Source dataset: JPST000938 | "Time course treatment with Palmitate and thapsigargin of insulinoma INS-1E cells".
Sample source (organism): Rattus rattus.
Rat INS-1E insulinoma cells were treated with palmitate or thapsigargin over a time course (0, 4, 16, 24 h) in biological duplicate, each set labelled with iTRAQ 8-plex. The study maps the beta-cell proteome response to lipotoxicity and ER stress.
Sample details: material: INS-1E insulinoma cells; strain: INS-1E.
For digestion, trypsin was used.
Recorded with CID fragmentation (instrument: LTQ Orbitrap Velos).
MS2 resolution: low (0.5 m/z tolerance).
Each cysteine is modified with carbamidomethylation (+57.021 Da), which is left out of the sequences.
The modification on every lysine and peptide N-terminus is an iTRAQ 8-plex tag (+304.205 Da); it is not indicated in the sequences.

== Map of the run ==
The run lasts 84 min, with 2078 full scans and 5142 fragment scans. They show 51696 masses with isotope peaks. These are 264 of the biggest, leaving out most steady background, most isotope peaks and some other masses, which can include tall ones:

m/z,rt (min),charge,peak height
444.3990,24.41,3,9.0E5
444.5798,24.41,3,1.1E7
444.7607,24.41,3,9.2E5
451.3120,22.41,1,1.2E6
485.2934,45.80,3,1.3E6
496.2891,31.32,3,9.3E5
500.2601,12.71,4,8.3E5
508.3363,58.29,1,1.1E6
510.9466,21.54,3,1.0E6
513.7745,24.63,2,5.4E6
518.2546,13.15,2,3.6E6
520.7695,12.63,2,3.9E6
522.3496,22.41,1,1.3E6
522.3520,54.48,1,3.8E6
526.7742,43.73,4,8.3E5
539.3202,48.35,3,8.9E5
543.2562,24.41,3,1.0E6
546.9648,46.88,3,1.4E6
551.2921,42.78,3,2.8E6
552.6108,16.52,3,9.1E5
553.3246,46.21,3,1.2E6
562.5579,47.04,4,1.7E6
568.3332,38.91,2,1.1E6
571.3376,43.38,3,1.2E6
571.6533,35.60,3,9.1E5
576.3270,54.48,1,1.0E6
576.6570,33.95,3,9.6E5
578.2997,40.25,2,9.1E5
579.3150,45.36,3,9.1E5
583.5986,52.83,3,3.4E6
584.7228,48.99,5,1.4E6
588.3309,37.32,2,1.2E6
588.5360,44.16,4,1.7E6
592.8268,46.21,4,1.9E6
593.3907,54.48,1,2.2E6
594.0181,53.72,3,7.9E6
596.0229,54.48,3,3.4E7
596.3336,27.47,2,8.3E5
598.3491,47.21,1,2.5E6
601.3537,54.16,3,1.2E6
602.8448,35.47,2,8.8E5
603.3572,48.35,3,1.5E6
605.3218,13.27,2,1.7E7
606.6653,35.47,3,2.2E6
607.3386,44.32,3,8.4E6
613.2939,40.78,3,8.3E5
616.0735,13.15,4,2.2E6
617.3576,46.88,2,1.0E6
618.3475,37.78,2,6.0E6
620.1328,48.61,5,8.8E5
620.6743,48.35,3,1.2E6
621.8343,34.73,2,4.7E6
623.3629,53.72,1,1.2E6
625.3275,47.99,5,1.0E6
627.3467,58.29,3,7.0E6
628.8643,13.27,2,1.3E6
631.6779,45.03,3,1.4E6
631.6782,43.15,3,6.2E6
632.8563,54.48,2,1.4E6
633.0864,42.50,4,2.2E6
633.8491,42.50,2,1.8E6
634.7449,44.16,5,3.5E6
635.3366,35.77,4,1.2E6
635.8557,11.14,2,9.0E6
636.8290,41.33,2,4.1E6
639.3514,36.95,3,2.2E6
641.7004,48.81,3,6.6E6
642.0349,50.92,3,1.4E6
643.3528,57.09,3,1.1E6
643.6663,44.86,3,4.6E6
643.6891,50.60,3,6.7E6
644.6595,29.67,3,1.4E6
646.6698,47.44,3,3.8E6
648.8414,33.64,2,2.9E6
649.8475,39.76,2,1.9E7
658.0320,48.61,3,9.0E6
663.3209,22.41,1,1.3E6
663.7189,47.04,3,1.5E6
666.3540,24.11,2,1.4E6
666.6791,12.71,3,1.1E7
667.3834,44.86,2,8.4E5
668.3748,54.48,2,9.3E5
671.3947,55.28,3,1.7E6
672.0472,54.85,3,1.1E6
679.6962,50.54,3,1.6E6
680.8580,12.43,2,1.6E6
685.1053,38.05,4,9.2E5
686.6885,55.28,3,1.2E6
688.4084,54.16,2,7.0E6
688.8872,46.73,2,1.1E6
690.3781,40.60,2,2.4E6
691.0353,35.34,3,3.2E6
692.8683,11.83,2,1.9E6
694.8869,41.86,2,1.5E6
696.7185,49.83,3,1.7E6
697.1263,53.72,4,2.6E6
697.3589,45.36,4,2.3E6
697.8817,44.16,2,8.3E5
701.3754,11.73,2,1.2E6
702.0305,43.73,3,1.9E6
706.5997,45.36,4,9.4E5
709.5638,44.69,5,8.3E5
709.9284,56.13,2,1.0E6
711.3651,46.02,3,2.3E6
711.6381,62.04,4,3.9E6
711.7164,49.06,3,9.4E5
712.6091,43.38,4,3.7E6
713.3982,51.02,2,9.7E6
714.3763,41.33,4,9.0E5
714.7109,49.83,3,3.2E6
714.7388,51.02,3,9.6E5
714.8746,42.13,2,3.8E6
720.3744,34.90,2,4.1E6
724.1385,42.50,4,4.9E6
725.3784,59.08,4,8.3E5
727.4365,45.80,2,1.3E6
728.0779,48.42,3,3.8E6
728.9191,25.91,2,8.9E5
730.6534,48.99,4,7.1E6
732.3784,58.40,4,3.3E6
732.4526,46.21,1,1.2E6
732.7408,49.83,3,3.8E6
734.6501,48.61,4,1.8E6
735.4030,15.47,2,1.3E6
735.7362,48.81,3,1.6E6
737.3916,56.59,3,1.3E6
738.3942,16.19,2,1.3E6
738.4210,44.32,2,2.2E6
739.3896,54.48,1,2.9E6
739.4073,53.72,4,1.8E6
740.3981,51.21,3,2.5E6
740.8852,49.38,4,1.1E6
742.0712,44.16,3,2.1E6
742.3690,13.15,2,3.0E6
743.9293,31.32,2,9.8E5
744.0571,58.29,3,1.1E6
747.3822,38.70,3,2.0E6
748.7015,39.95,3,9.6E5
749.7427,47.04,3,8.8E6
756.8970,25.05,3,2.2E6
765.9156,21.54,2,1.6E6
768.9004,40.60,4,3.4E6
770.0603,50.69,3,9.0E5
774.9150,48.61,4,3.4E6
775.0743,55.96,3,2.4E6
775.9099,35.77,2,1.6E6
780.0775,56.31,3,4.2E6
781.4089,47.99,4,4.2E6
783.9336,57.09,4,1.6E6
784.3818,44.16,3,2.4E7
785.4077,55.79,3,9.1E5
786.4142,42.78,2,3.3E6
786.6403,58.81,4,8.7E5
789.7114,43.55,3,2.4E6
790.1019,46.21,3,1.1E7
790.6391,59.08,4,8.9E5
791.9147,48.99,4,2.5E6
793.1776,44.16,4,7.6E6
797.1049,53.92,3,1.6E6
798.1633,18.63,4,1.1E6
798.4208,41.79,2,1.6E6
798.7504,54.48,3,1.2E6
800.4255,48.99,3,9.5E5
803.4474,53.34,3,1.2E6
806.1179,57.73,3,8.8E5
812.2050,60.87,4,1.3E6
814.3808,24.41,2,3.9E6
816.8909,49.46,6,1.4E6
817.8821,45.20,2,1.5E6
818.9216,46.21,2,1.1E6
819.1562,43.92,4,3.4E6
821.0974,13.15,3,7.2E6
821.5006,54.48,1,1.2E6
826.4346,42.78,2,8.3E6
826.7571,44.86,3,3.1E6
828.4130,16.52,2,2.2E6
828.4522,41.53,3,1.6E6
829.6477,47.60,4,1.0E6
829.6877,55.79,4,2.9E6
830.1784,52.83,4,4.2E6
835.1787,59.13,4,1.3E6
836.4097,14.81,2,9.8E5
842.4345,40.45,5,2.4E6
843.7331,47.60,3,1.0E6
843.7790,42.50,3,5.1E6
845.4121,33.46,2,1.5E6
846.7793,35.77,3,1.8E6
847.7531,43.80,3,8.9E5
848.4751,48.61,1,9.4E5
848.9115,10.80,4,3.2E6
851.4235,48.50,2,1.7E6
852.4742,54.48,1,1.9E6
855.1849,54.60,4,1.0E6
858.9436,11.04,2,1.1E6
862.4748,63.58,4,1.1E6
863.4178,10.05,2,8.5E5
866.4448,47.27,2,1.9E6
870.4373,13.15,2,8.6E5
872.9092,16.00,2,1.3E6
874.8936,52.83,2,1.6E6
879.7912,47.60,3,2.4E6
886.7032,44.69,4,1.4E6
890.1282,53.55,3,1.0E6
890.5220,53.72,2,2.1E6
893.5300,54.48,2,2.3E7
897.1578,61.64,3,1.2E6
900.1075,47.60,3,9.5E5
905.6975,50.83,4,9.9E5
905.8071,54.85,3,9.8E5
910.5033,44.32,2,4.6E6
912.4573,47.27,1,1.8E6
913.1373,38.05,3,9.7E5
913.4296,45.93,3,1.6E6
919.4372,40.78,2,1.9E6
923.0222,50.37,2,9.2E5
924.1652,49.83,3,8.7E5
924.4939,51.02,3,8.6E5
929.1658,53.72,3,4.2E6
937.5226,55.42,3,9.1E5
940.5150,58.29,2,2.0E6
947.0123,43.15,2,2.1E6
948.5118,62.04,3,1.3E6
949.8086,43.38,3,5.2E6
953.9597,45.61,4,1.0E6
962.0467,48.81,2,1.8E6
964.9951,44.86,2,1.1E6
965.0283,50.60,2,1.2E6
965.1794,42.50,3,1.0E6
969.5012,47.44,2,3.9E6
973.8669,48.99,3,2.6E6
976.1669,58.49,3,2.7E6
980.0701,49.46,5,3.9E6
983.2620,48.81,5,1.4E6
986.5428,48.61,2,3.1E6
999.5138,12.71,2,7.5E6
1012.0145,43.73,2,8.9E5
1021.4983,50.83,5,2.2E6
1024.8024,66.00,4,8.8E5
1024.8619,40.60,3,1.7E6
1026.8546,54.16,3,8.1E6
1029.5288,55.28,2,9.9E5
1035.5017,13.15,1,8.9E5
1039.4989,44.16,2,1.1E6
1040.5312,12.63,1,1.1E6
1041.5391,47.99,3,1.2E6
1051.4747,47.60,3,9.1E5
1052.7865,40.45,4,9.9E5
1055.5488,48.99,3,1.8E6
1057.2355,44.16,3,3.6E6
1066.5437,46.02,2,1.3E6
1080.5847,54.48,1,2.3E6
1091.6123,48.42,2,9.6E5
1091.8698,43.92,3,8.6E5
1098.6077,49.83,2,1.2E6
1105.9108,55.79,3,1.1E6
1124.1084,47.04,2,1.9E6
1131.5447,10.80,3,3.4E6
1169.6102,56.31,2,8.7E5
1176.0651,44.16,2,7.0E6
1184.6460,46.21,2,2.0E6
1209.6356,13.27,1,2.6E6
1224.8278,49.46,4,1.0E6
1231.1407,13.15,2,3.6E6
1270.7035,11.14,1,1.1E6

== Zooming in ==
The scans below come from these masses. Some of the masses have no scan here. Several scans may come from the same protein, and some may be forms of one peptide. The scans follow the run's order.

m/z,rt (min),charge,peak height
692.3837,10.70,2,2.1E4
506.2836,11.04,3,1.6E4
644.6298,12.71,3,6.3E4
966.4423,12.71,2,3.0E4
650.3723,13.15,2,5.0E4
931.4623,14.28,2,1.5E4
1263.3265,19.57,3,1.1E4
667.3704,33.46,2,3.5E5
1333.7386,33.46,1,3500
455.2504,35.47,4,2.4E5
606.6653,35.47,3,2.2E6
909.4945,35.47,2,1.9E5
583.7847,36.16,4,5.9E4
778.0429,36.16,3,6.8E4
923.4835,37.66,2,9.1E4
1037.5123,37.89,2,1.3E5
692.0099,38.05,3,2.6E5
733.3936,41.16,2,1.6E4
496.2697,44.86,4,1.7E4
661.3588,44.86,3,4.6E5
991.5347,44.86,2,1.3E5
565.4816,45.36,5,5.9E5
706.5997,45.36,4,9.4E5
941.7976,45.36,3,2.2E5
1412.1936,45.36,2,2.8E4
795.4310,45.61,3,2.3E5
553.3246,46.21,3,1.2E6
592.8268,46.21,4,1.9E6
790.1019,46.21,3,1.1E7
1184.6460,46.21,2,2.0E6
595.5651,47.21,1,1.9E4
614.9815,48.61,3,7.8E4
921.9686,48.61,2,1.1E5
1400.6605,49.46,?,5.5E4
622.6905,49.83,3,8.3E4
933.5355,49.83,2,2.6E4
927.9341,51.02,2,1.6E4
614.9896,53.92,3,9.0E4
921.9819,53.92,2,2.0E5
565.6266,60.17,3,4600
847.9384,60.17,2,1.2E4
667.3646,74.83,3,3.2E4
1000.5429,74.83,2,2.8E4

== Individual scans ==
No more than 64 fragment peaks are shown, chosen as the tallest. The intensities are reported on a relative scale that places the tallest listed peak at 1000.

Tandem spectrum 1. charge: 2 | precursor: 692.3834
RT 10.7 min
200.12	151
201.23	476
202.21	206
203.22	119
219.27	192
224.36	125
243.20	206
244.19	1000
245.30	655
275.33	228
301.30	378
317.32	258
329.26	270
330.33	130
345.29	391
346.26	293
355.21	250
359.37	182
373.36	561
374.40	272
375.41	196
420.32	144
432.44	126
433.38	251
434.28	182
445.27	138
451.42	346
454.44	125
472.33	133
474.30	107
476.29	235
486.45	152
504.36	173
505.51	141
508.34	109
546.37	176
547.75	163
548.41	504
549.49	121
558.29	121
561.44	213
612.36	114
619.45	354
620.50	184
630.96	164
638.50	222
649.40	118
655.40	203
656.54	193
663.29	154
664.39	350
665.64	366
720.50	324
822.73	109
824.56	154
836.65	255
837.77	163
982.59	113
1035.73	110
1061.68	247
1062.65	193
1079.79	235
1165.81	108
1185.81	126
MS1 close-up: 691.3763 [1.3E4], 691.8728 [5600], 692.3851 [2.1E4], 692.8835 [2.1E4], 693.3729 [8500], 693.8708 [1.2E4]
Proposed sequence: QACGDPK
Confidence in the match: fair
Source protein: Nck-associated protein 1 (Nckap1, A0A8I5ZXW3, Rattus norvegicus), if the peptide is right
Assignments: 451.42 (y1) | 548.41 (y2) | 720.50 (y4) | 433.38 (b1) | 504.36 (b2) | 664.39 (b3) | 486.45 (b2-H2O) | 476.29 (a2 or y6++) | 549.49 (y2 M+1)

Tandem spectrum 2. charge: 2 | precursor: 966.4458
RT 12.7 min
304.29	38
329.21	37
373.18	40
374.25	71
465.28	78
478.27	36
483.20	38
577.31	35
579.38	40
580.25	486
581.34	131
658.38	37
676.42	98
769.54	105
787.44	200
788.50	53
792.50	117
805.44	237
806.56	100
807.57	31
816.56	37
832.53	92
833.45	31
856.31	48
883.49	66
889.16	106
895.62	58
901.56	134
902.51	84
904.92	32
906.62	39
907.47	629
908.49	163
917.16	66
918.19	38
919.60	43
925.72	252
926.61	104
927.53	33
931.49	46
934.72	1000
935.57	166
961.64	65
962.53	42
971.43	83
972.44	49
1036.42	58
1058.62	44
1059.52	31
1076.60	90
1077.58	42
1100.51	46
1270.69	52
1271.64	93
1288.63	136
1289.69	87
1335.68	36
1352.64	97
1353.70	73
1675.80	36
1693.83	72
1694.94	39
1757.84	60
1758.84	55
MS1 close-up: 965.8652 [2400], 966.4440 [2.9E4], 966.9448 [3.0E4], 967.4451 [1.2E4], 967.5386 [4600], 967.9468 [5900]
Proposed sequence: CDM(ox)EDERVVSSER
Confidence in the match: good
Source protein: Ras-related protein Rab-3A (Rab3a, P63012, Rattus norvegicus)
Assignments: 304.29 (y2) | 478.27 (y4) | 577.31 (y5) | 676.42 (y6) | 832.53 (y7) | 961.64 (y8) | 1076.60 (y9) | 1352.64 (y11) | 465.28 (b1) | 580.25 (b2) | 856.31 (b4) | 971.43 (b5) | 1100.51 (b6) | 1757.84 (b12) | 373.18 (y3-H2O) | 374.25 (y3-NH3) | 658.38 (y6-H2O) | 1058.62 (y9-H2O) | 1335.68 (y11-NH3) | 581.34 (b2 M+1) | 833.45 (y7 M+1) | 962.53 (y8 M+1) | 972.44 (b5 M+1) | 1077.58 (y9 M+1) | 1353.70 (y11 M+1) | 1758.84 (b12 M+1)

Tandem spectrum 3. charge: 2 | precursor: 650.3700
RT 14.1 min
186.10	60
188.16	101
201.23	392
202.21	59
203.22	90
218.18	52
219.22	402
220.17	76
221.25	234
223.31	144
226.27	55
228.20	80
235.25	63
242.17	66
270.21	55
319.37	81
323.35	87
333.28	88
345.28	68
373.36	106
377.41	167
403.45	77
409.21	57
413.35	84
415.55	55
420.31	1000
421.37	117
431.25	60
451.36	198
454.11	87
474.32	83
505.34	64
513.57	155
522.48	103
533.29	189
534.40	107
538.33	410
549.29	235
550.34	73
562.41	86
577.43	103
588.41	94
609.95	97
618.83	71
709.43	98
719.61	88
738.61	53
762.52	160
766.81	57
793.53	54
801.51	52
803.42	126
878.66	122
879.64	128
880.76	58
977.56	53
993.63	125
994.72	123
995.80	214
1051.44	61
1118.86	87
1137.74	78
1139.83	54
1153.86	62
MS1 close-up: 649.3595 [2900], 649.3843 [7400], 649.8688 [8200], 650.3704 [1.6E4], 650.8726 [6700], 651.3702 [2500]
Proposed sequence: none found

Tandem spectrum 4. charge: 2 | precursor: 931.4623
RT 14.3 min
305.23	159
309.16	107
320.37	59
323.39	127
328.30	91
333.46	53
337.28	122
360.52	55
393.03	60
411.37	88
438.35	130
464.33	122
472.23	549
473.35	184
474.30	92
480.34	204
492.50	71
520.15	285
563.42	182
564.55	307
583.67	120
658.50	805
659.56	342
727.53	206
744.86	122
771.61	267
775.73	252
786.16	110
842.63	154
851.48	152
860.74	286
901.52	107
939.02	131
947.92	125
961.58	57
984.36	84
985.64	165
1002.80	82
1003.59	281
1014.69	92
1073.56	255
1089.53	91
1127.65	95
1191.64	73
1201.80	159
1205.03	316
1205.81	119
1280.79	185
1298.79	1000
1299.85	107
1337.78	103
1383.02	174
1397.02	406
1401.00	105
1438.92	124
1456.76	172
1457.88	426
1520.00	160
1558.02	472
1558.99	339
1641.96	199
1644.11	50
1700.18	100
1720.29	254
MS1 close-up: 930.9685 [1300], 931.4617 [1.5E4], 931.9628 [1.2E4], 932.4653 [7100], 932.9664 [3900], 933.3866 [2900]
Proposed sequence: TGTPGAATAGDGEAPER
Confidence in the match: firm
Source protein: small monomeric GTPase (Rab37, D4A0G7, Rattus norvegicus)
Assignments: 472.23 (y4) | 658.50 (y6) | 901.52 (y9) | 1002.80 (y10) | 1073.56 (y11) | 1201.80 (y13) | 1298.79 (y14) | 1456.76 (y16) | 564.55 (b3) | 860.74 (b7) | 961.58 (b8) | 1089.53 (b10) | 1205.03 (b11) | 985.64 (y10-NH3) | 1127.65 (y12-NH3) | 1280.79 (y14-H2O) | 1438.92 (y16-H2O) | 771.61 (b6-H2O) | 842.63 (b7-H2O) | 1014.69 (b9-H2O) | 473.35 (y4 M+1) | 659.56 (y6 M+1) | 1299.85 (y14 M+1)

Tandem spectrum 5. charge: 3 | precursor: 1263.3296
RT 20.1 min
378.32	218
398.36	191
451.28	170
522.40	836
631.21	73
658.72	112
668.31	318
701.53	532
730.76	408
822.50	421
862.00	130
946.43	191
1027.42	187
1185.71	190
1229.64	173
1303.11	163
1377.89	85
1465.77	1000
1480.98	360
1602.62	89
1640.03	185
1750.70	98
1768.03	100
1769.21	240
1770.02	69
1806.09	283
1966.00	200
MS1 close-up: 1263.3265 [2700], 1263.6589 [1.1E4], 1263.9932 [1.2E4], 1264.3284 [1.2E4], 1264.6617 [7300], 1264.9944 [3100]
Proposed sequence: no peptide assigned

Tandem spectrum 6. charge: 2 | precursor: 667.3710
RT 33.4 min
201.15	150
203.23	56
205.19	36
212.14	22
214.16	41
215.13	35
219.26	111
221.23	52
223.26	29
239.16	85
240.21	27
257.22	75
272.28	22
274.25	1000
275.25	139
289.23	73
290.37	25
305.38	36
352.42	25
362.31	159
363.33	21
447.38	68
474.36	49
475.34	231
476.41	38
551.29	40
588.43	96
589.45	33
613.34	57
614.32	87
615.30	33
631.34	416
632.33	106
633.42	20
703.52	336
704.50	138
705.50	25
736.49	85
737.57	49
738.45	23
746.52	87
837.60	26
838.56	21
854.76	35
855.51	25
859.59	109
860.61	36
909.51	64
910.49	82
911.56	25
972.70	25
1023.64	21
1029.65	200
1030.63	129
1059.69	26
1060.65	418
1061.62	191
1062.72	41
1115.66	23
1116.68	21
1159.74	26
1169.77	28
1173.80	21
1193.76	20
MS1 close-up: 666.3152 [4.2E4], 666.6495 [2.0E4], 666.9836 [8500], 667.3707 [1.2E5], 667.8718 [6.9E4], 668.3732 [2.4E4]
Proposed sequence: GILDQNDVR
Confidence in the match: firm
Source protein: Prostamide/prostaglandin F synthase (Prxl2b, D3ZVR7, Rattus norvegicus)
Assignments: 274.25 (y2) | 631.34 (y5) | 746.52 (y6) | 859.59 (y7) | 972.70 (y8) | 362.31 (b1) | 475.34 (b2) | 588.43 (b3) | 703.52 (b4) | 1060.65 (b7) | 1159.74 (b8) | 257.22 (y2-NH3) | 613.34 (y5-H2O) | 614.32 (y5-NH3) | 447.38 (a2) | 363.33 (b1 M+1) | 476.41 (b2 M+1) | 589.45 (b3 M+1) | 615.30 (y5-NH3 M+1) | 632.33 (y5 M+1) | 704.50 (b4 M+1) | 860.61 (y7 M+1) | 1061.62 (b7 M+1)

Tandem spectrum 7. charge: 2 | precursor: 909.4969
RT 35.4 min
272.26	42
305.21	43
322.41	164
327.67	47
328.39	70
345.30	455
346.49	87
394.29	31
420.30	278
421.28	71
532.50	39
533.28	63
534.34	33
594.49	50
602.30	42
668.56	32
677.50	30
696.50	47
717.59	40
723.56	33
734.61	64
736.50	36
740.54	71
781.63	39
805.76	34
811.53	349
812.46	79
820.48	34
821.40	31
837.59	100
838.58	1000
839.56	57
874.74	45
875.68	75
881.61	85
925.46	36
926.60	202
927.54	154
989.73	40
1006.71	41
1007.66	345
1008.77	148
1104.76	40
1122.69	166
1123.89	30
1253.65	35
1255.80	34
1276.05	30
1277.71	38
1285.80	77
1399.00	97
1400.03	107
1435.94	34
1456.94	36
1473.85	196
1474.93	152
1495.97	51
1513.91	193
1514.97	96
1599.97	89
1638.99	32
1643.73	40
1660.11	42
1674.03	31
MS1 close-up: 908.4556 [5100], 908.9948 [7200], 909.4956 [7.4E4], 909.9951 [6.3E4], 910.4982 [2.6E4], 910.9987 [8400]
Proposed sequence: DLYDDKDGLR
Confidence in the match: firm
Source protein: Splicing factor 3a, subunit 3 (Sf3a3, Q4KLI7, Rattus norvegicus)
Assignments: 345.30 (y3) | 1007.66 (y6) | 1122.69 (y7) | 1285.80 (y8) | 1399.00 (y9) | 420.30 (b1) | 533.28 (b2) | 696.50 (b3) | 811.53 (b4) | 926.60 (b5) | 1473.85 (b7) | 874.74 (y5-H2O) | 875.68 (y5-NH3) | 989.73 (y6-H2O) | 1104.76 (y7-H2O) | 1456.94 (b7-NH3) | 1513.91 (b8-NH3) | 668.56 (a3) | 421.28 (b1 M+1) | 812.46 (b4 M+1) | 927.54 (b5 M+1) | 1008.77 (y6 M+1) | 1400.03 (y9 M+1) | 1474.93 (b7 M+1) | 1514.97 (b8-NH3 M+1)

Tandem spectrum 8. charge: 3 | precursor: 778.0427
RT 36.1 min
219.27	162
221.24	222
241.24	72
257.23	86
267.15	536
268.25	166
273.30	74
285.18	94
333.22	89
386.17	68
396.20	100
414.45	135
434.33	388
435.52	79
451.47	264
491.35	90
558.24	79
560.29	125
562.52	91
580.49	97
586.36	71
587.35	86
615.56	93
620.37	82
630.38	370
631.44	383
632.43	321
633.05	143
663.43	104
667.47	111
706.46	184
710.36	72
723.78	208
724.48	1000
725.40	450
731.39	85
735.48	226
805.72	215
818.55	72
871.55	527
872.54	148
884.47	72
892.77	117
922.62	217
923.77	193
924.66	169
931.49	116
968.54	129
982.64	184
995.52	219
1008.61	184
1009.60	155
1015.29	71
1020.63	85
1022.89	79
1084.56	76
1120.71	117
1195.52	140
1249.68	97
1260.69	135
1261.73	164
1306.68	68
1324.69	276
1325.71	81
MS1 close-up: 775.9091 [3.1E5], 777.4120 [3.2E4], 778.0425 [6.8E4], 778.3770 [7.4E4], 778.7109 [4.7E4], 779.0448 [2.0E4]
Proposed sequence: EGEDM(ox)IAEEHFGSEK
Confidence in the match: firm
Source protein: Spectrin beta chain (Sptbn1, A6JQC5, Rattus norvegicus)
Assignments: 451.47 (y1) | 580.49 (y2) | 667.47 (y3) | 724.48 (y4) | 871.55 (y5) | 1008.61 (y6) | 434.33 (b1) | 491.35 (b2) | 620.37 (b3) | 735.48 (b4) | 995.52 (b6) | 1195.52 (b8) | 1324.69 (b9) | 731.39 (b10++) | 562.52 (y2-H2O) | 706.46 (y4-H2O) | 1249.68 (y8-NH3) | 1306.68 (b9-H2O) | 435.52 (b1 M+1) | 725.40 (y4 M+1) | 872.54 (y5 M+1) | 1325.71 (b9 M+1)

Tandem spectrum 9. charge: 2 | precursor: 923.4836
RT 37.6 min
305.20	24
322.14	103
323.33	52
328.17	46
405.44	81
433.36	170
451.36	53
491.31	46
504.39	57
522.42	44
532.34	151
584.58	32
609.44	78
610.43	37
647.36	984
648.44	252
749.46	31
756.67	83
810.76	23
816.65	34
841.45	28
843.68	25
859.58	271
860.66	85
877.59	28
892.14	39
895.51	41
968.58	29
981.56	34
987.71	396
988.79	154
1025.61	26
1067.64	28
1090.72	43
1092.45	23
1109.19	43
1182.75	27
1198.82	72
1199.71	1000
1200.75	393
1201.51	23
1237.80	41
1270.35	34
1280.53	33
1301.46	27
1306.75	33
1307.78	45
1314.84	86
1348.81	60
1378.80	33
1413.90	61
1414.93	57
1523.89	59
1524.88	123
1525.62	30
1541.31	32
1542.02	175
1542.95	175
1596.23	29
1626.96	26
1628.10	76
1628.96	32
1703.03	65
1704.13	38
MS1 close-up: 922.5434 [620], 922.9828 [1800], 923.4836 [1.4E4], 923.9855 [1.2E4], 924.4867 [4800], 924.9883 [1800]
Proposed sequence: unassigned

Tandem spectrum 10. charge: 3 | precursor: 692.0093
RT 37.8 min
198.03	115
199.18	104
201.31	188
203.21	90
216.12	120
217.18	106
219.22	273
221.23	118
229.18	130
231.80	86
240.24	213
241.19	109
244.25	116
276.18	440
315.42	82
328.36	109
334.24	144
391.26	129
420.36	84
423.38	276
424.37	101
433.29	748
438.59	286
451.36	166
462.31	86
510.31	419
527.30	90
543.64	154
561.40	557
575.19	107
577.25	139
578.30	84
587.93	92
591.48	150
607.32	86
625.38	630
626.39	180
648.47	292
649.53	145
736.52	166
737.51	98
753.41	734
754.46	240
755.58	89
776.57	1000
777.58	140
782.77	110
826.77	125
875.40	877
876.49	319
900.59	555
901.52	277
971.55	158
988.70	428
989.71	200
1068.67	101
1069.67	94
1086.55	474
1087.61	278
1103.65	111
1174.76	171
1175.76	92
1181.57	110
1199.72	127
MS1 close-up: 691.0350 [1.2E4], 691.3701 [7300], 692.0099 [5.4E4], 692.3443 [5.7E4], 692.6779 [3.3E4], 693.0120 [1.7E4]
Proposed sequence: QQSQVLDAM(ox)QDSFTR
Confidence in the match: firm
Source protein: Clusterin (Clu, P05371, Rattus norvegicus)
Assignments: 276.18 (y2) | 423.38 (y3) | 510.31 (y4) | 625.38 (y5) | 753.41 (y6) | 971.55 (y8) | 1086.55 (y9) | 1199.72 (y10) | 433.29 (b1) | 561.40 (b2) | 648.47 (b3) | 776.57 (b4) | 988.70 (b6) | 1103.65 (b7) | 1174.76 (b8) | 587.93 (b8++) | 826.77 (b12++) | 607.32 (y5-H2O) | 1181.57 (y10-H2O) | 591.48 (y10-H2O++) | 424.37 (y3 M+1) | 626.39 (y5 M+1) | 649.53 (b3 M+1) | 754.46 (y6 M+1) | 777.58 (b4 M+1) | 989.71 (b6 M+1) | 1087.61 (y9 M+1) | 1175.76 (b8 M+1)

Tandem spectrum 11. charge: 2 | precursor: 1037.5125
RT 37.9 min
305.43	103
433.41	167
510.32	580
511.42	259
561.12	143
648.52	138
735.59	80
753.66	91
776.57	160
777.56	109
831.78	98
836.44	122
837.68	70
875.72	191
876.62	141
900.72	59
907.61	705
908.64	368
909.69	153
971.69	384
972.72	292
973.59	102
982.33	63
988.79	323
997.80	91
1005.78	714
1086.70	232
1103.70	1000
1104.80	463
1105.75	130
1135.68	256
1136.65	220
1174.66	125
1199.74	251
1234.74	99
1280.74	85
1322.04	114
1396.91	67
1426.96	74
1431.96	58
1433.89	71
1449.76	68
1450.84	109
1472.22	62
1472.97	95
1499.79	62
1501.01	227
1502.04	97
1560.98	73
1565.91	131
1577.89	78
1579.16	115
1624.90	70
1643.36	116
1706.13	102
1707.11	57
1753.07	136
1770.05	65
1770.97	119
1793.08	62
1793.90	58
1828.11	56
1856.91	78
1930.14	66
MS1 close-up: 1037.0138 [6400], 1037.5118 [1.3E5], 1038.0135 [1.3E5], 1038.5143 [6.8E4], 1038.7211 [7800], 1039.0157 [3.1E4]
The same neutral mass as scan 10, at another charge and at about the same time. Shared peaks include scan 10's b6, b7, b8, y4, y6, y8, y9 and y10.
Proposed sequence: QQSQVLDAM(ox)QDSFTR
Confidence in the match: firm
Source protein: Clusterin (Clu, P05371, Rattus norvegicus)
Assignments: 510.32 (y4) | 753.66 (y6) | 900.72 (y7) | 971.69 (y8) | 1086.70 (y9) | 1199.74 (y10) | 1426.96 (y12) | 433.41 (b1) | 648.52 (b3) | 776.57 (b4) | 875.72 (b5) | 988.79 (b6) | 1103.70 (b7) | 1174.66 (b8) | 1322.04 (b9) | 1449.76 (b10) | 735.59 (y6-H2O) | 1280.74 (y11-H2O) | 1624.90 (y14-NH3) | 1431.96 (b10-H2O) | 1770.97 (a13) | 511.42 (y4 M+1) | 972.72 (y8 M+1) | 1104.80 (b7 M+1)

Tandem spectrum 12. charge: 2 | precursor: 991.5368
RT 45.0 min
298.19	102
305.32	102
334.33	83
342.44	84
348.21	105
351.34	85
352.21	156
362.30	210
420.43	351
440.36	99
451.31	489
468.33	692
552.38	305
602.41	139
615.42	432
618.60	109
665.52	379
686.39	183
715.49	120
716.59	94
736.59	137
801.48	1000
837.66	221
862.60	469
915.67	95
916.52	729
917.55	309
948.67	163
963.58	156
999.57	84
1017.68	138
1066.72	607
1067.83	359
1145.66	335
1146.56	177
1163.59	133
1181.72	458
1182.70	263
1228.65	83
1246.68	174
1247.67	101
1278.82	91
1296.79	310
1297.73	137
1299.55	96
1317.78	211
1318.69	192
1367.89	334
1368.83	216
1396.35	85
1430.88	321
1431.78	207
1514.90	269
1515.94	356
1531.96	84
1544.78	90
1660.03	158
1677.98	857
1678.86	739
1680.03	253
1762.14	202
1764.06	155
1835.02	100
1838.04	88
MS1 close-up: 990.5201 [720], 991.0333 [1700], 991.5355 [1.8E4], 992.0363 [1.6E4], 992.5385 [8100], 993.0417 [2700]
Proposed sequence: YFADDTQTALTK
Confidence in the match: firm
Source protein: E3 UFM1-protein ligase 1 (Ufl1, B2GV24, Rattus norvegicus)
Assignments: 451.31 (y1) | 552.38 (y2) | 665.52 (y3) | 736.59 (y4) | 837.66 (y5) | 1066.72 (y7) | 1181.72 (y8) | 1296.79 (y9) | 1367.89 (y10) | 1514.90 (y11) | 468.33 (b1) | 615.42 (b2) | 686.39 (b3) | 801.48 (b4) | 916.52 (b5) | 1017.68 (b6) | 1145.66 (b7) | 1246.68 (b8) | 1317.78 (b9) | 1430.88 (b10) | 1531.96 (b11) | 948.67 (y6-NH3) | 1278.82 (y9-H2O) | 999.57 (b6-H2O) | 1228.65 (b8-H2O) | 440.36 (a1) | 917.55 (b5 M+1) | 1067.83 (y7 M+1) | 1146.56 (b7 M+1) | 1182.70 (y8 M+1) | 1247.67 (b8 M+1) | 1297.73 (y9 M+1) | 1318.69 (b9 M+1) | 1368.83 (y10 M+1) | 1431.78 (b10 M+1)

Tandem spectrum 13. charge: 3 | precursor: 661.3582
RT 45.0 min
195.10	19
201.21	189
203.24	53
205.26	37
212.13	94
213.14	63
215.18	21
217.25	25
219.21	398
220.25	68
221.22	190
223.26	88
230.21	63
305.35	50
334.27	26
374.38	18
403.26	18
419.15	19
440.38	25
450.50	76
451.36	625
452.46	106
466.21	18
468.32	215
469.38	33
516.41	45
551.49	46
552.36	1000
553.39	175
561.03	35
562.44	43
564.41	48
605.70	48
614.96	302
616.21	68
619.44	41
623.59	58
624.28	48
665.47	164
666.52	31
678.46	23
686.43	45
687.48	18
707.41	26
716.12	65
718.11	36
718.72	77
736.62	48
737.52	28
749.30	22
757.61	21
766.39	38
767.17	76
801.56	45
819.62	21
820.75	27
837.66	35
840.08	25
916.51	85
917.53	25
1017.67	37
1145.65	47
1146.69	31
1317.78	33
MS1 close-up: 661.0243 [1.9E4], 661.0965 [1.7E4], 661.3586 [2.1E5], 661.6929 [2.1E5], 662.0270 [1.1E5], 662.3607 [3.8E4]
The same neutral mass as scan 12, at another charge and at about the same time. Recurring here: that scan's b5, b7, b9, y1, y2, y3, y4 and y5.
Proposed sequence: YFADDTQTALTK
Confidence in the match: firm
Source protein: E3 UFM1-protein ligase 1 (Ufl1, B2GV24, Rattus norvegicus)
Assignments: 451.36 (y1) | 552.36 (y2) | 665.47 (y3) | 736.62 (y4) | 837.66 (y5) | 468.32 (b1) | 686.43 (b3) | 801.56 (b4) | 916.51 (b5) | 1145.65 (b7) | 1317.78 (b9) | 766.39 (b11++) | 819.62 (y5-H2O) | 564.41 (b7-H2O++) | 614.96 (b8-H2O++) | 440.38 (a1) | 452.46 (y1 M+1) | 469.38 (b1 M+1) | 553.39 (y2 M+1) | 666.52 (y3 M+1) | 687.48 (b3 M+1) | 737.52 (y4 M+1) | 917.53 (b5 M+1) | 1146.69 (b7 M+1)

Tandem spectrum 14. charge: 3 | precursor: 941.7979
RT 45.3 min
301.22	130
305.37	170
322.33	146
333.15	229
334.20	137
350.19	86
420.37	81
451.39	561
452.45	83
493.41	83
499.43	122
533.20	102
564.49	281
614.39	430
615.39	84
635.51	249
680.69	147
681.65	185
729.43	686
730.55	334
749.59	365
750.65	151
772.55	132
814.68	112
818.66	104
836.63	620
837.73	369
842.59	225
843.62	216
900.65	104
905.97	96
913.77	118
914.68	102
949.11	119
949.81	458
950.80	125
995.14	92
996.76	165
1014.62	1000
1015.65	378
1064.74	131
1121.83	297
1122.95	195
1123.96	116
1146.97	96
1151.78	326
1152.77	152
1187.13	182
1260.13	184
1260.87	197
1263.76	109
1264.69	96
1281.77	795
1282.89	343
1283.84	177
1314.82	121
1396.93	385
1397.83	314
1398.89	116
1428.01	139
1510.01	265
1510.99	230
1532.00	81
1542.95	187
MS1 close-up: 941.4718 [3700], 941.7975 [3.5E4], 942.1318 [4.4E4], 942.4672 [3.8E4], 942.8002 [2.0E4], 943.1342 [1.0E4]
Proposed sequence: GHDDLGDHYLDCGDLSNALK
Confidence in the match: firm
Source protein: COP9 signalosome complex subunit 1 (Gps1, P97834, Rattus norvegicus)
Assignments: 451.39 (y1) | 564.49 (y2) | 635.51 (y3) | 749.59 (y4) | 836.63 (y5) | 949.81 (y6) | 1064.74 (y7) | 533.20 (y7++) | 1121.83 (y8) | 1281.77 (y9) | 1396.93 (y10) | 1510.01 (y11) | 499.43 (b2) | 614.39 (b3) | 729.43 (b4) | 842.59 (b5) | 1014.62 (b7) | 1151.78 (b8) | 1314.82 (b9) | 1542.95 (b11) | 1187.13 (b19++) | 818.66 (y5-H2O) | 1263.76 (y9-H2O) | 452.45 (y1 M+1) | 615.39 (b3 M+1) | 730.55 (b4 M+1) | 750.65 (y4 M+1) | 837.73 (y5 M+1) | 950.80 (y6 M+1) | 1015.65 (b7 M+1) | 1122.95 (y8 M+1) | 1152.77 (b8 M+1) | 1264.69 (y9-H2O M+1) | 1282.89 (y9 M+1) | 1397.83 (y10 M+1) | 1510.99 (y11 M+1)

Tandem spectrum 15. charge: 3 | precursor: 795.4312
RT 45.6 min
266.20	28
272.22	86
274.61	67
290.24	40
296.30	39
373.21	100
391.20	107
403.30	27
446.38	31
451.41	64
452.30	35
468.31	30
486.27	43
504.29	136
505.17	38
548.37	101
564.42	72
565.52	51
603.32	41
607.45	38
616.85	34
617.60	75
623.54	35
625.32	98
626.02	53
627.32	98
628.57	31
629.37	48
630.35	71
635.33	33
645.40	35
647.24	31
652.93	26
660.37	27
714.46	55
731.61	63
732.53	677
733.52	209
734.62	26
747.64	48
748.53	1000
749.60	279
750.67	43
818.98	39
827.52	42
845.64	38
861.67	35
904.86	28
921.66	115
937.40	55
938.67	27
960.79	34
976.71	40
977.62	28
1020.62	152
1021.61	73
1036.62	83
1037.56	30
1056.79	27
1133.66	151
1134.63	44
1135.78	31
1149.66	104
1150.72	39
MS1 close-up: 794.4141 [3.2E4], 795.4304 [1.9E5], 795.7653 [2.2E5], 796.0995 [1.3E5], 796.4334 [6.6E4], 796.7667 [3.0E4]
Proposed sequence: M(ox)GPDTVVITSSDLP(ox)SPK
Confidence in the match: tentative
Next best: M(ox)GP(ox)DTVVITSSDLPSPK - speculative
The doubt is over which residue is modified.
Source protein: Pyridoxal kinase (Pdxk, O35331, Rattus norvegicus), if the peptide is right
Assignments (best match): 451.41 (y1) | 548.37 (y2) | 748.53 (y4) | 861.67 (y5) | 976.71 (y6) | 732.53 (y11++) | 938.67 (y15++) | 921.66 (b6) | 1020.62 (b7) | 1133.66 (b8) | 818.98 (b13++) | 749.60 (y4 M+1) | 977.62 (y6 M+1) | 1021.61 (b7 M+1) | 1134.63 (b8 M+1)

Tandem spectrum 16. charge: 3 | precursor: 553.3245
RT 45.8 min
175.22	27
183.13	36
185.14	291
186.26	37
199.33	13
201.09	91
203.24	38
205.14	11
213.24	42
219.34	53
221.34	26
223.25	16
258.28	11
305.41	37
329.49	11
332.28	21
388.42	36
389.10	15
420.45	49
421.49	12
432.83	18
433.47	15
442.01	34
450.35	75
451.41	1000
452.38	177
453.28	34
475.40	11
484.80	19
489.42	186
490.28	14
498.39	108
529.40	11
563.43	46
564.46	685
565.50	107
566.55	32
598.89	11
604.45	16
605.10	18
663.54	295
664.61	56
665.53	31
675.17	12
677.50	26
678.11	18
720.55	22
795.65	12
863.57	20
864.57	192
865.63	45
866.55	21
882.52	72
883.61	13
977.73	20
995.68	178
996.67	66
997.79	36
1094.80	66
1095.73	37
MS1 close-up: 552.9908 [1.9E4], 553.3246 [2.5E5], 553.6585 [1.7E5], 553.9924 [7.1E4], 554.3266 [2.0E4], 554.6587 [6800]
Proposed sequence: DIM(ox)DSLVLK
Confidence in the match: firm
Source protein: Leucine rich repeat containing 47 (Lrrc47, F1LT49, Rattus norvegicus)
Assignments: 451.41 (y1) | 564.46 (y2) | 663.54 (y3) | 332.28 (y3++) | 563.43 (y7++) | 420.45 (b1) | 882.52 (b5) | 442.01 (b5++) | 995.68 (b6) | 498.39 (b6++) | 1094.80 (b7) | 864.57 (b5-H2O) | 489.42 (b6-H2O++) | 421.49 (b1 M+1) | 452.38 (y1 M+1) | 565.50 (y2 M+1) | 664.61 (y3 M+1) | 865.63 (b5-H2O M+1) | 883.61 (b5 M+1) | 996.67 (b6 M+1) | 1095.73 (b7 M+1)

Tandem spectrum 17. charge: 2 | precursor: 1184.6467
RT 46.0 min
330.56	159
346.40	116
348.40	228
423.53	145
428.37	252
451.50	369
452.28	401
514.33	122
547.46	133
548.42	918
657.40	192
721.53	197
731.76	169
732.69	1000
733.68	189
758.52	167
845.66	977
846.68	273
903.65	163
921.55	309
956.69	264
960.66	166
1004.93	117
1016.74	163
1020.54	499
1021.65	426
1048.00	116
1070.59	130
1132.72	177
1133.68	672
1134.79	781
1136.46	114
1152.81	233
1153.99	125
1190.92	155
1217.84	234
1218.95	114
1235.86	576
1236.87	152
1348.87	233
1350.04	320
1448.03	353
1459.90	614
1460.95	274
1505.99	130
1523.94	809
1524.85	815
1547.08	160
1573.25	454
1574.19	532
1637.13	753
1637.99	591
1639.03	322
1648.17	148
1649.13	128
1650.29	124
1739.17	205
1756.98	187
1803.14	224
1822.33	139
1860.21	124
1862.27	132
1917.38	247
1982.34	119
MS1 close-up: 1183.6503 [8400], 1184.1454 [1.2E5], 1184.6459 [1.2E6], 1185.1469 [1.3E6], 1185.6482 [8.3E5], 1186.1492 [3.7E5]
Proposed sequence: M(ox)GPDTVVITSSDLPSPK
Confidence in the match: firm
Source protein: Pyridoxal kinase (Pdxk, O35331, Rattus norvegicus)
Assignments: 451.50 (y1) | 548.42 (y2) | 732.69 (y4) | 845.66 (y5) | 960.66 (y6) | 1134.79 (y8) | 1235.86 (y9) | 1348.87 (y10) | 1448.03 (y11) | 1547.08 (y12) | 1648.17 (y13) | 1860.21 (y15) | 1917.38 (y16) | 452.28 (b1) | 721.53 (b4) | 921.55 (b6) | 1020.54 (b7) | 1133.68 (b8) | 1523.94 (b12) | 1637.13 (b13) | 1217.84 (y9-H2O) | 903.65 (b6-H2O) | 1505.99 (b12-H2O) | 1803.14 (b15-H2O) | 733.68 (y4 M+1) | 846.68 (y5 M+1) | 1218.95 (y9-H2O M+1) | 1236.87 (y9 M+1) | 1524.85 (b12 M+1) | 1637.99 (b13 M+1) | 1649.13 (y13 M+1)

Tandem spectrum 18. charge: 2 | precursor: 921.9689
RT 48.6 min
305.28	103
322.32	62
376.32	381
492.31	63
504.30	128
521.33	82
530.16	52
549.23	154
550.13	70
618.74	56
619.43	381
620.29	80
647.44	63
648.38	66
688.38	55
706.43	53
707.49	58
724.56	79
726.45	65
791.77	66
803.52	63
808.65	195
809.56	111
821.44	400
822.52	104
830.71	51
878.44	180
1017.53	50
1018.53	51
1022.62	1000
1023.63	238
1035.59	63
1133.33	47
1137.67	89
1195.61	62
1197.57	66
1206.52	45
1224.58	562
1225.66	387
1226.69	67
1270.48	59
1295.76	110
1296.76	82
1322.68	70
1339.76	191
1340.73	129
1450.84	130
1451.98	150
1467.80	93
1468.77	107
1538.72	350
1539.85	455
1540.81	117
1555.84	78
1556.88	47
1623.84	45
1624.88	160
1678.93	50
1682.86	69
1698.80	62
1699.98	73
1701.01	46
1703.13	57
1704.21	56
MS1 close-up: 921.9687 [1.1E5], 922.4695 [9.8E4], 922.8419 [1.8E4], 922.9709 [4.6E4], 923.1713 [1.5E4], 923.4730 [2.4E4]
Proposed sequence: AQDSDTLCVGGFIR
Confidence in the match: firm
Source protein: Ankyrin repeat domain containing 50 (Ankrd50, F1LWB9, Rattus norvegicus)
Assignments: 492.31 (y4) | 549.23 (y5) | 648.38 (y6) | 808.65 (y7) | 1022.62 (y9) | 1137.67 (y10) | 1224.58 (y11) | 1339.76 (y12) | 1467.80 (y13) | 376.32 (b1) | 504.30 (b2) | 619.43 (b3) | 706.43 (b4) | 821.44 (b5) | 1035.59 (b7) | 1195.61 (b8) | 1555.84 (b12) | 1206.52 (y11-H2O) | 1322.68 (y12-NH3) | 1450.84 (y13-NH3) | 688.38 (b4-H2O) | 803.52 (b5-H2O) | 1017.53 (b7-H2O) | 1018.53 (b7-NH3) | 1538.72 (b12-NH3) | 550.13 (y5 M+1) | 620.29 (b3 M+1) | 809.56 (y7 M+1) | 822.52 (b5 M+1) | 1023.63 (y9 M+1) | 1225.66 (y11 M+1) | 1340.73 (y12 M+1) | 1556.88 (b12 M+1)

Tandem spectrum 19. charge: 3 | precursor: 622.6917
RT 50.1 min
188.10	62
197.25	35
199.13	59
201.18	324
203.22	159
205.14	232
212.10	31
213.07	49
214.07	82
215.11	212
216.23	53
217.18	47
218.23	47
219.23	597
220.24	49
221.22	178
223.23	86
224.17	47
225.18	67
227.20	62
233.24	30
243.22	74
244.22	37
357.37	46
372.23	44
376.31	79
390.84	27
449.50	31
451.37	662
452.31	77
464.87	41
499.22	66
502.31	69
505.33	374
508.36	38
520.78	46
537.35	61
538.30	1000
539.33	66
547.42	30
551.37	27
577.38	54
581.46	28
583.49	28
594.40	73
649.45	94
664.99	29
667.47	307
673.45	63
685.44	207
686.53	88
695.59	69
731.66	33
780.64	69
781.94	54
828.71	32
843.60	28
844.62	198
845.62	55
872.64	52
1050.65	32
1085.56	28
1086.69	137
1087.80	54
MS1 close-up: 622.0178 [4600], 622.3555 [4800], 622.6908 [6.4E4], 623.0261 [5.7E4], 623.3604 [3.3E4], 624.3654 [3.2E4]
Proposed sequence: AEPEILELESK
Confidence in the match: firm
Source protein: A-kinase anchor protein 12 (Akap12, Q5QD51, Rattus norvegicus)
Assignments: 451.37 (y1) | 538.30 (y2) | 667.47 (y3) | 780.64 (y4) | 390.84 (y4++) | 376.31 (b1) | 505.33 (b2) | 844.62 (b5) | 1086.69 (b7) | 664.99 (b9++) | 649.45 (y3-H2O) | 452.31 (y1 M+1) | 539.33 (y2 M+1) | 845.62 (b5 M+1) | 1087.80 (b7 M+1)

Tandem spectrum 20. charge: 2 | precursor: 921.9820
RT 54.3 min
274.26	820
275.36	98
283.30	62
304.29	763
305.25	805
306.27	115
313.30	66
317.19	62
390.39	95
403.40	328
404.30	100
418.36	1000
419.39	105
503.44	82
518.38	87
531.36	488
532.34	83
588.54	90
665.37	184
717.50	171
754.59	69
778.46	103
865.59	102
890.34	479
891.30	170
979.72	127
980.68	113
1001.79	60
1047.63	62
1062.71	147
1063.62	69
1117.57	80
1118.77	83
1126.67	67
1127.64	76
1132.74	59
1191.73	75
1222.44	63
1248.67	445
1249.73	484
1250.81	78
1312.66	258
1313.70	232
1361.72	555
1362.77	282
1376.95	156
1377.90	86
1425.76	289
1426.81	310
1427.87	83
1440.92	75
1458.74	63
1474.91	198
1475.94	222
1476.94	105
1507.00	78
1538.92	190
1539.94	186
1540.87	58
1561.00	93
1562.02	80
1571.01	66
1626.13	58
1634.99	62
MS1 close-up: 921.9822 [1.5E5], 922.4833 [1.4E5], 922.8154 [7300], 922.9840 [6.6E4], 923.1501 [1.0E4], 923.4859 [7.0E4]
Proposed sequence: LIGEM(ox)NSLFDEVR
Confidence in the match: firm
Source protein: Syntaxin-18 (Stx18, Q68FW4, Rattus norvegicus)
Assignments: 274.26 (y2) | 403.40 (y3) | 518.38 (y4) | 665.37 (y5) | 778.46 (y6) | 865.59 (y7) | 979.72 (y8) | 1126.67 (y9) | 1312.66 (y11) | 1425.76 (y12) | 418.36 (b1) | 531.36 (b2) | 588.54 (b3) | 717.50 (b4) | 1440.92 (b10) | 1047.63 (b7-H2O) | 390.39 (a1) | 503.44 (a2) | 404.30 (y3 M+1) | 419.39 (b1 M+1) | 532.34 (b2 M+1) | 1313.70 (y11 M+1) | 1426.81 (y12 M+1)

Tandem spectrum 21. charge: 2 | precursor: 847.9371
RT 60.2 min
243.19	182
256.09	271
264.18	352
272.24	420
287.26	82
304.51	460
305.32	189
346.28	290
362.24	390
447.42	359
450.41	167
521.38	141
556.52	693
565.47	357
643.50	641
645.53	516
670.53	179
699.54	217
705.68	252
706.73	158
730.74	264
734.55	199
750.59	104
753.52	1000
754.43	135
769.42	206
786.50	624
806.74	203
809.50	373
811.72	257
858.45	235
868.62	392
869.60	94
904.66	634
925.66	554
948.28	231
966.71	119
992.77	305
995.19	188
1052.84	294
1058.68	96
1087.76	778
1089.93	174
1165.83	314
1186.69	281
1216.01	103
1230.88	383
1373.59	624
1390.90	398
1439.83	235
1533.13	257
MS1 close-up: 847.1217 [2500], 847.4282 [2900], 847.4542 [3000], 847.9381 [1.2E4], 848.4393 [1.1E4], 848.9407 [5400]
Proposed sequence: GIYDDAISSFFR
Confidence in the match: firm
Source protein: Tubulin, epsilon 1 (Tube1, D3ZRL5, Rattus norvegicus)
Assignments: 556.52 (y4) | 643.50 (y5) | 362.24 (b1) | 753.52 (b4) | 868.62 (b5) | 1052.84 (b7) | 447.42 (a2) | 754.43 (b4 M+1) | 869.60 (b5 M+1)

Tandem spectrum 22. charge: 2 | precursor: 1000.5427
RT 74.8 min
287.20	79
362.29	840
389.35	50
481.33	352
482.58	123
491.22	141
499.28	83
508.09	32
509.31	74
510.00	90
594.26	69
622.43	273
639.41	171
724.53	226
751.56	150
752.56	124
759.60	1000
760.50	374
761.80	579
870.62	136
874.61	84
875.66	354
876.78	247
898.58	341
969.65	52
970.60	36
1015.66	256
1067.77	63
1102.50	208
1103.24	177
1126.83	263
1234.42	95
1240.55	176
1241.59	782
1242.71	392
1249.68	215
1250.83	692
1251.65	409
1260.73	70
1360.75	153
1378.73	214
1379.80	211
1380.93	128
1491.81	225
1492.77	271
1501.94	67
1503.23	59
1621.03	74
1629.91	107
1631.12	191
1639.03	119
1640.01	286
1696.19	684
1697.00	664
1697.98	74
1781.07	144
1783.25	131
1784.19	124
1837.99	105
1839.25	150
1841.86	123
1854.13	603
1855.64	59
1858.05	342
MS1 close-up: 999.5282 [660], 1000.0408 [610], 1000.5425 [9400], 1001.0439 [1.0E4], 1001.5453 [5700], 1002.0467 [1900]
Proposed sequence: GFLEFVEDFIQVPR
Confidence in the match: firm
Source protein: RNA-binding protein FXR1 (Fxr1, Q5XI81, Rattus norvegicus)
Assignments: 499.28 (y4) | 759.60 (y6) | 874.61 (y7) | 1102.50 (y9) | 1249.68 (y10) | 1378.73 (y11) | 1491.81 (y12) | 1639.03 (y13) | 362.29 (b1) | 509.31 (b2) | 622.43 (b3) | 751.56 (b4) | 898.58 (b5) | 1241.59 (b8) | 1501.94 (b10) | 1629.91 (b11) | 1621.03 (y13-H2O) | 491.22 (b2-H2O) | 870.62 (a5) | 969.65 (a6) | 481.33 (a2 or y4-H2O) | 1360.75 (y11-H2O or a9) | 760.50 (y6 M+1) | 1242.71 (b8 M+1) | 1379.80 (y11 M+1)

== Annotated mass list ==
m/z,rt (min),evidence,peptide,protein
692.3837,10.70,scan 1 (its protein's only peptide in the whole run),QACGDPK (uncertain),"Nckap1, if the peptide is right (rests on one peptide)"
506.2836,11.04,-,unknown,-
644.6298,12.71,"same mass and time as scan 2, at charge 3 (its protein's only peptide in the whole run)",CDM(ox)EDERVVSSER,Rab3a (rests on one peptide)
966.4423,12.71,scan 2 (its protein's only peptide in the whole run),CDM(ox)EDERVVSSER,Rab3a (rests on one peptide)
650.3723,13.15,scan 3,unknown,-
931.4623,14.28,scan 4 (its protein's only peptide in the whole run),TGTPGAATAGDGEAPER,Rab37 (rests on one peptide)
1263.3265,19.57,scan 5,unknown,-
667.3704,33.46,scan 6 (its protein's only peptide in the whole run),GILDQNDVR,Prxl2b (rests on one peptide)
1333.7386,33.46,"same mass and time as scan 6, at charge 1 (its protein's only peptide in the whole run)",GILDQNDVR,Prxl2b (rests on one peptide)
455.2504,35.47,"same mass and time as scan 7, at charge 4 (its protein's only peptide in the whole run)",DLYDDKDGLR,Sf3a3 (rests on one peptide)
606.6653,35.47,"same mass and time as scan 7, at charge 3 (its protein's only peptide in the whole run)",DLYDDKDGLR,Sf3a3 (rests on one peptide)
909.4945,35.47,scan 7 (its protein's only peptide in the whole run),DLYDDKDGLR,Sf3a3 (rests on one peptide)
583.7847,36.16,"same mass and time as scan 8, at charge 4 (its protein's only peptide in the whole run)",EGEDM(ox)IAEEHFGSEK,Sptbn1 (rests on one peptide)
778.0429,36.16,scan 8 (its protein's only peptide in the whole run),EGEDM(ox)IAEEHFGSEK,Sptbn1 (rests on one peptide)
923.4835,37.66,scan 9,unknown,-
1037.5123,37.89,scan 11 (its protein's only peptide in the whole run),QQSQVLDAM(ox)QDSFTR,Clu (rests on one peptide)
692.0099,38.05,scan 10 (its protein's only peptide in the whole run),QQSQVLDAM(ox)QDSFTR,Clu (rests on one peptide)
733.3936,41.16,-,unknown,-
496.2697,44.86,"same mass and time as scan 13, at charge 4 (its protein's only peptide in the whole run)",YFADDTQTALTK,Ufl1 (rests on one peptide)
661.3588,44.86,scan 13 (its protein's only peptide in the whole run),YFADDTQTALTK,Ufl1 (rests on one peptide)
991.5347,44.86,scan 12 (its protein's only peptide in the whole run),YFADDTQTALTK,Ufl1 (rests on one peptide)
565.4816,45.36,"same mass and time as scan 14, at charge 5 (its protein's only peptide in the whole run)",GHDDLGDHYLDCGDLSNALK,Gps1 (rests on one peptide)
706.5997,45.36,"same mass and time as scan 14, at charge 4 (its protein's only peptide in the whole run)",GHDDLGDHYLDCGDLSNALK,Gps1 (rests on one peptide)
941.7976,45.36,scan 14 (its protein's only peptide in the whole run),GHDDLGDHYLDCGDLSNALK,Gps1 (rests on one peptide)
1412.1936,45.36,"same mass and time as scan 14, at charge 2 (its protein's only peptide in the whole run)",GHDDLGDHYLDCGDLSNALK,Gps1 (rests on one peptide)
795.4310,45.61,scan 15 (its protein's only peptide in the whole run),M(ox)GPDTVVITSSDLP(ox)SPK (only a guess),"Pdxk, if the peptide is right (rests on one peptide)"
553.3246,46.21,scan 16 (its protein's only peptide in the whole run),DIM(ox)DSLVLK,Lrrc47 (rests on one peptide)
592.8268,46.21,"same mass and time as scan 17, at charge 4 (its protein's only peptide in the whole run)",M(ox)GPDTVVITSSDLPSPK,Pdxk (rests on one peptide)
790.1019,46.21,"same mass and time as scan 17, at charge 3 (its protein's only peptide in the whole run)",M(ox)GPDTVVITSSDLPSPK,Pdxk (rests on one peptide)
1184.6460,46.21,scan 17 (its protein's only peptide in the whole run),M(ox)GPDTVVITSSDLPSPK,Pdxk (rests on one peptide)
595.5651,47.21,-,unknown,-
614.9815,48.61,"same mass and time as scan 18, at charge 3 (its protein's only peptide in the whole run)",AQDSDTLCVGGFIR,Ankrd50 (rests on one peptide)
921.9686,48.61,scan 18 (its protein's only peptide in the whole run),AQDSDTLCVGGFIR,Ankrd50 (rests on one peptide)
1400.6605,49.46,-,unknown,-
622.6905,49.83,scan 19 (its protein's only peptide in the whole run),AEPEILELESK,Akap12 (rests on one peptide)
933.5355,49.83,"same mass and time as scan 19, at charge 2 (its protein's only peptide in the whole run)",AEPEILELESK,Akap12 (rests on one peptide)
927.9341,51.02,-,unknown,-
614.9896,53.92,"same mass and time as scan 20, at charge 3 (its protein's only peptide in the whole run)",LIGEM(ox)NSLFDEVR,Stx18 (rests on one peptide)
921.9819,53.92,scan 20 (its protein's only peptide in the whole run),LIGEM(ox)NSLFDEVR,Stx18 (rests on one peptide)
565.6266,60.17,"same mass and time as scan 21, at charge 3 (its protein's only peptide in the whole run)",GIYDDAISSFFR,Tube1 (rests on one peptide)
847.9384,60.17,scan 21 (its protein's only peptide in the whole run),GIYDDAISSFFR,Tube1 (rests on one peptide)
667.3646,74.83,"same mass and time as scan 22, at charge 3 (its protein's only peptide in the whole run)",GFLEFVEDFIQVPR,Fxr1 (rests on one peptide)
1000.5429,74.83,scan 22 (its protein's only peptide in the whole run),GFLEFVEDFIQVPR,Fxr1 (rests on one peptide)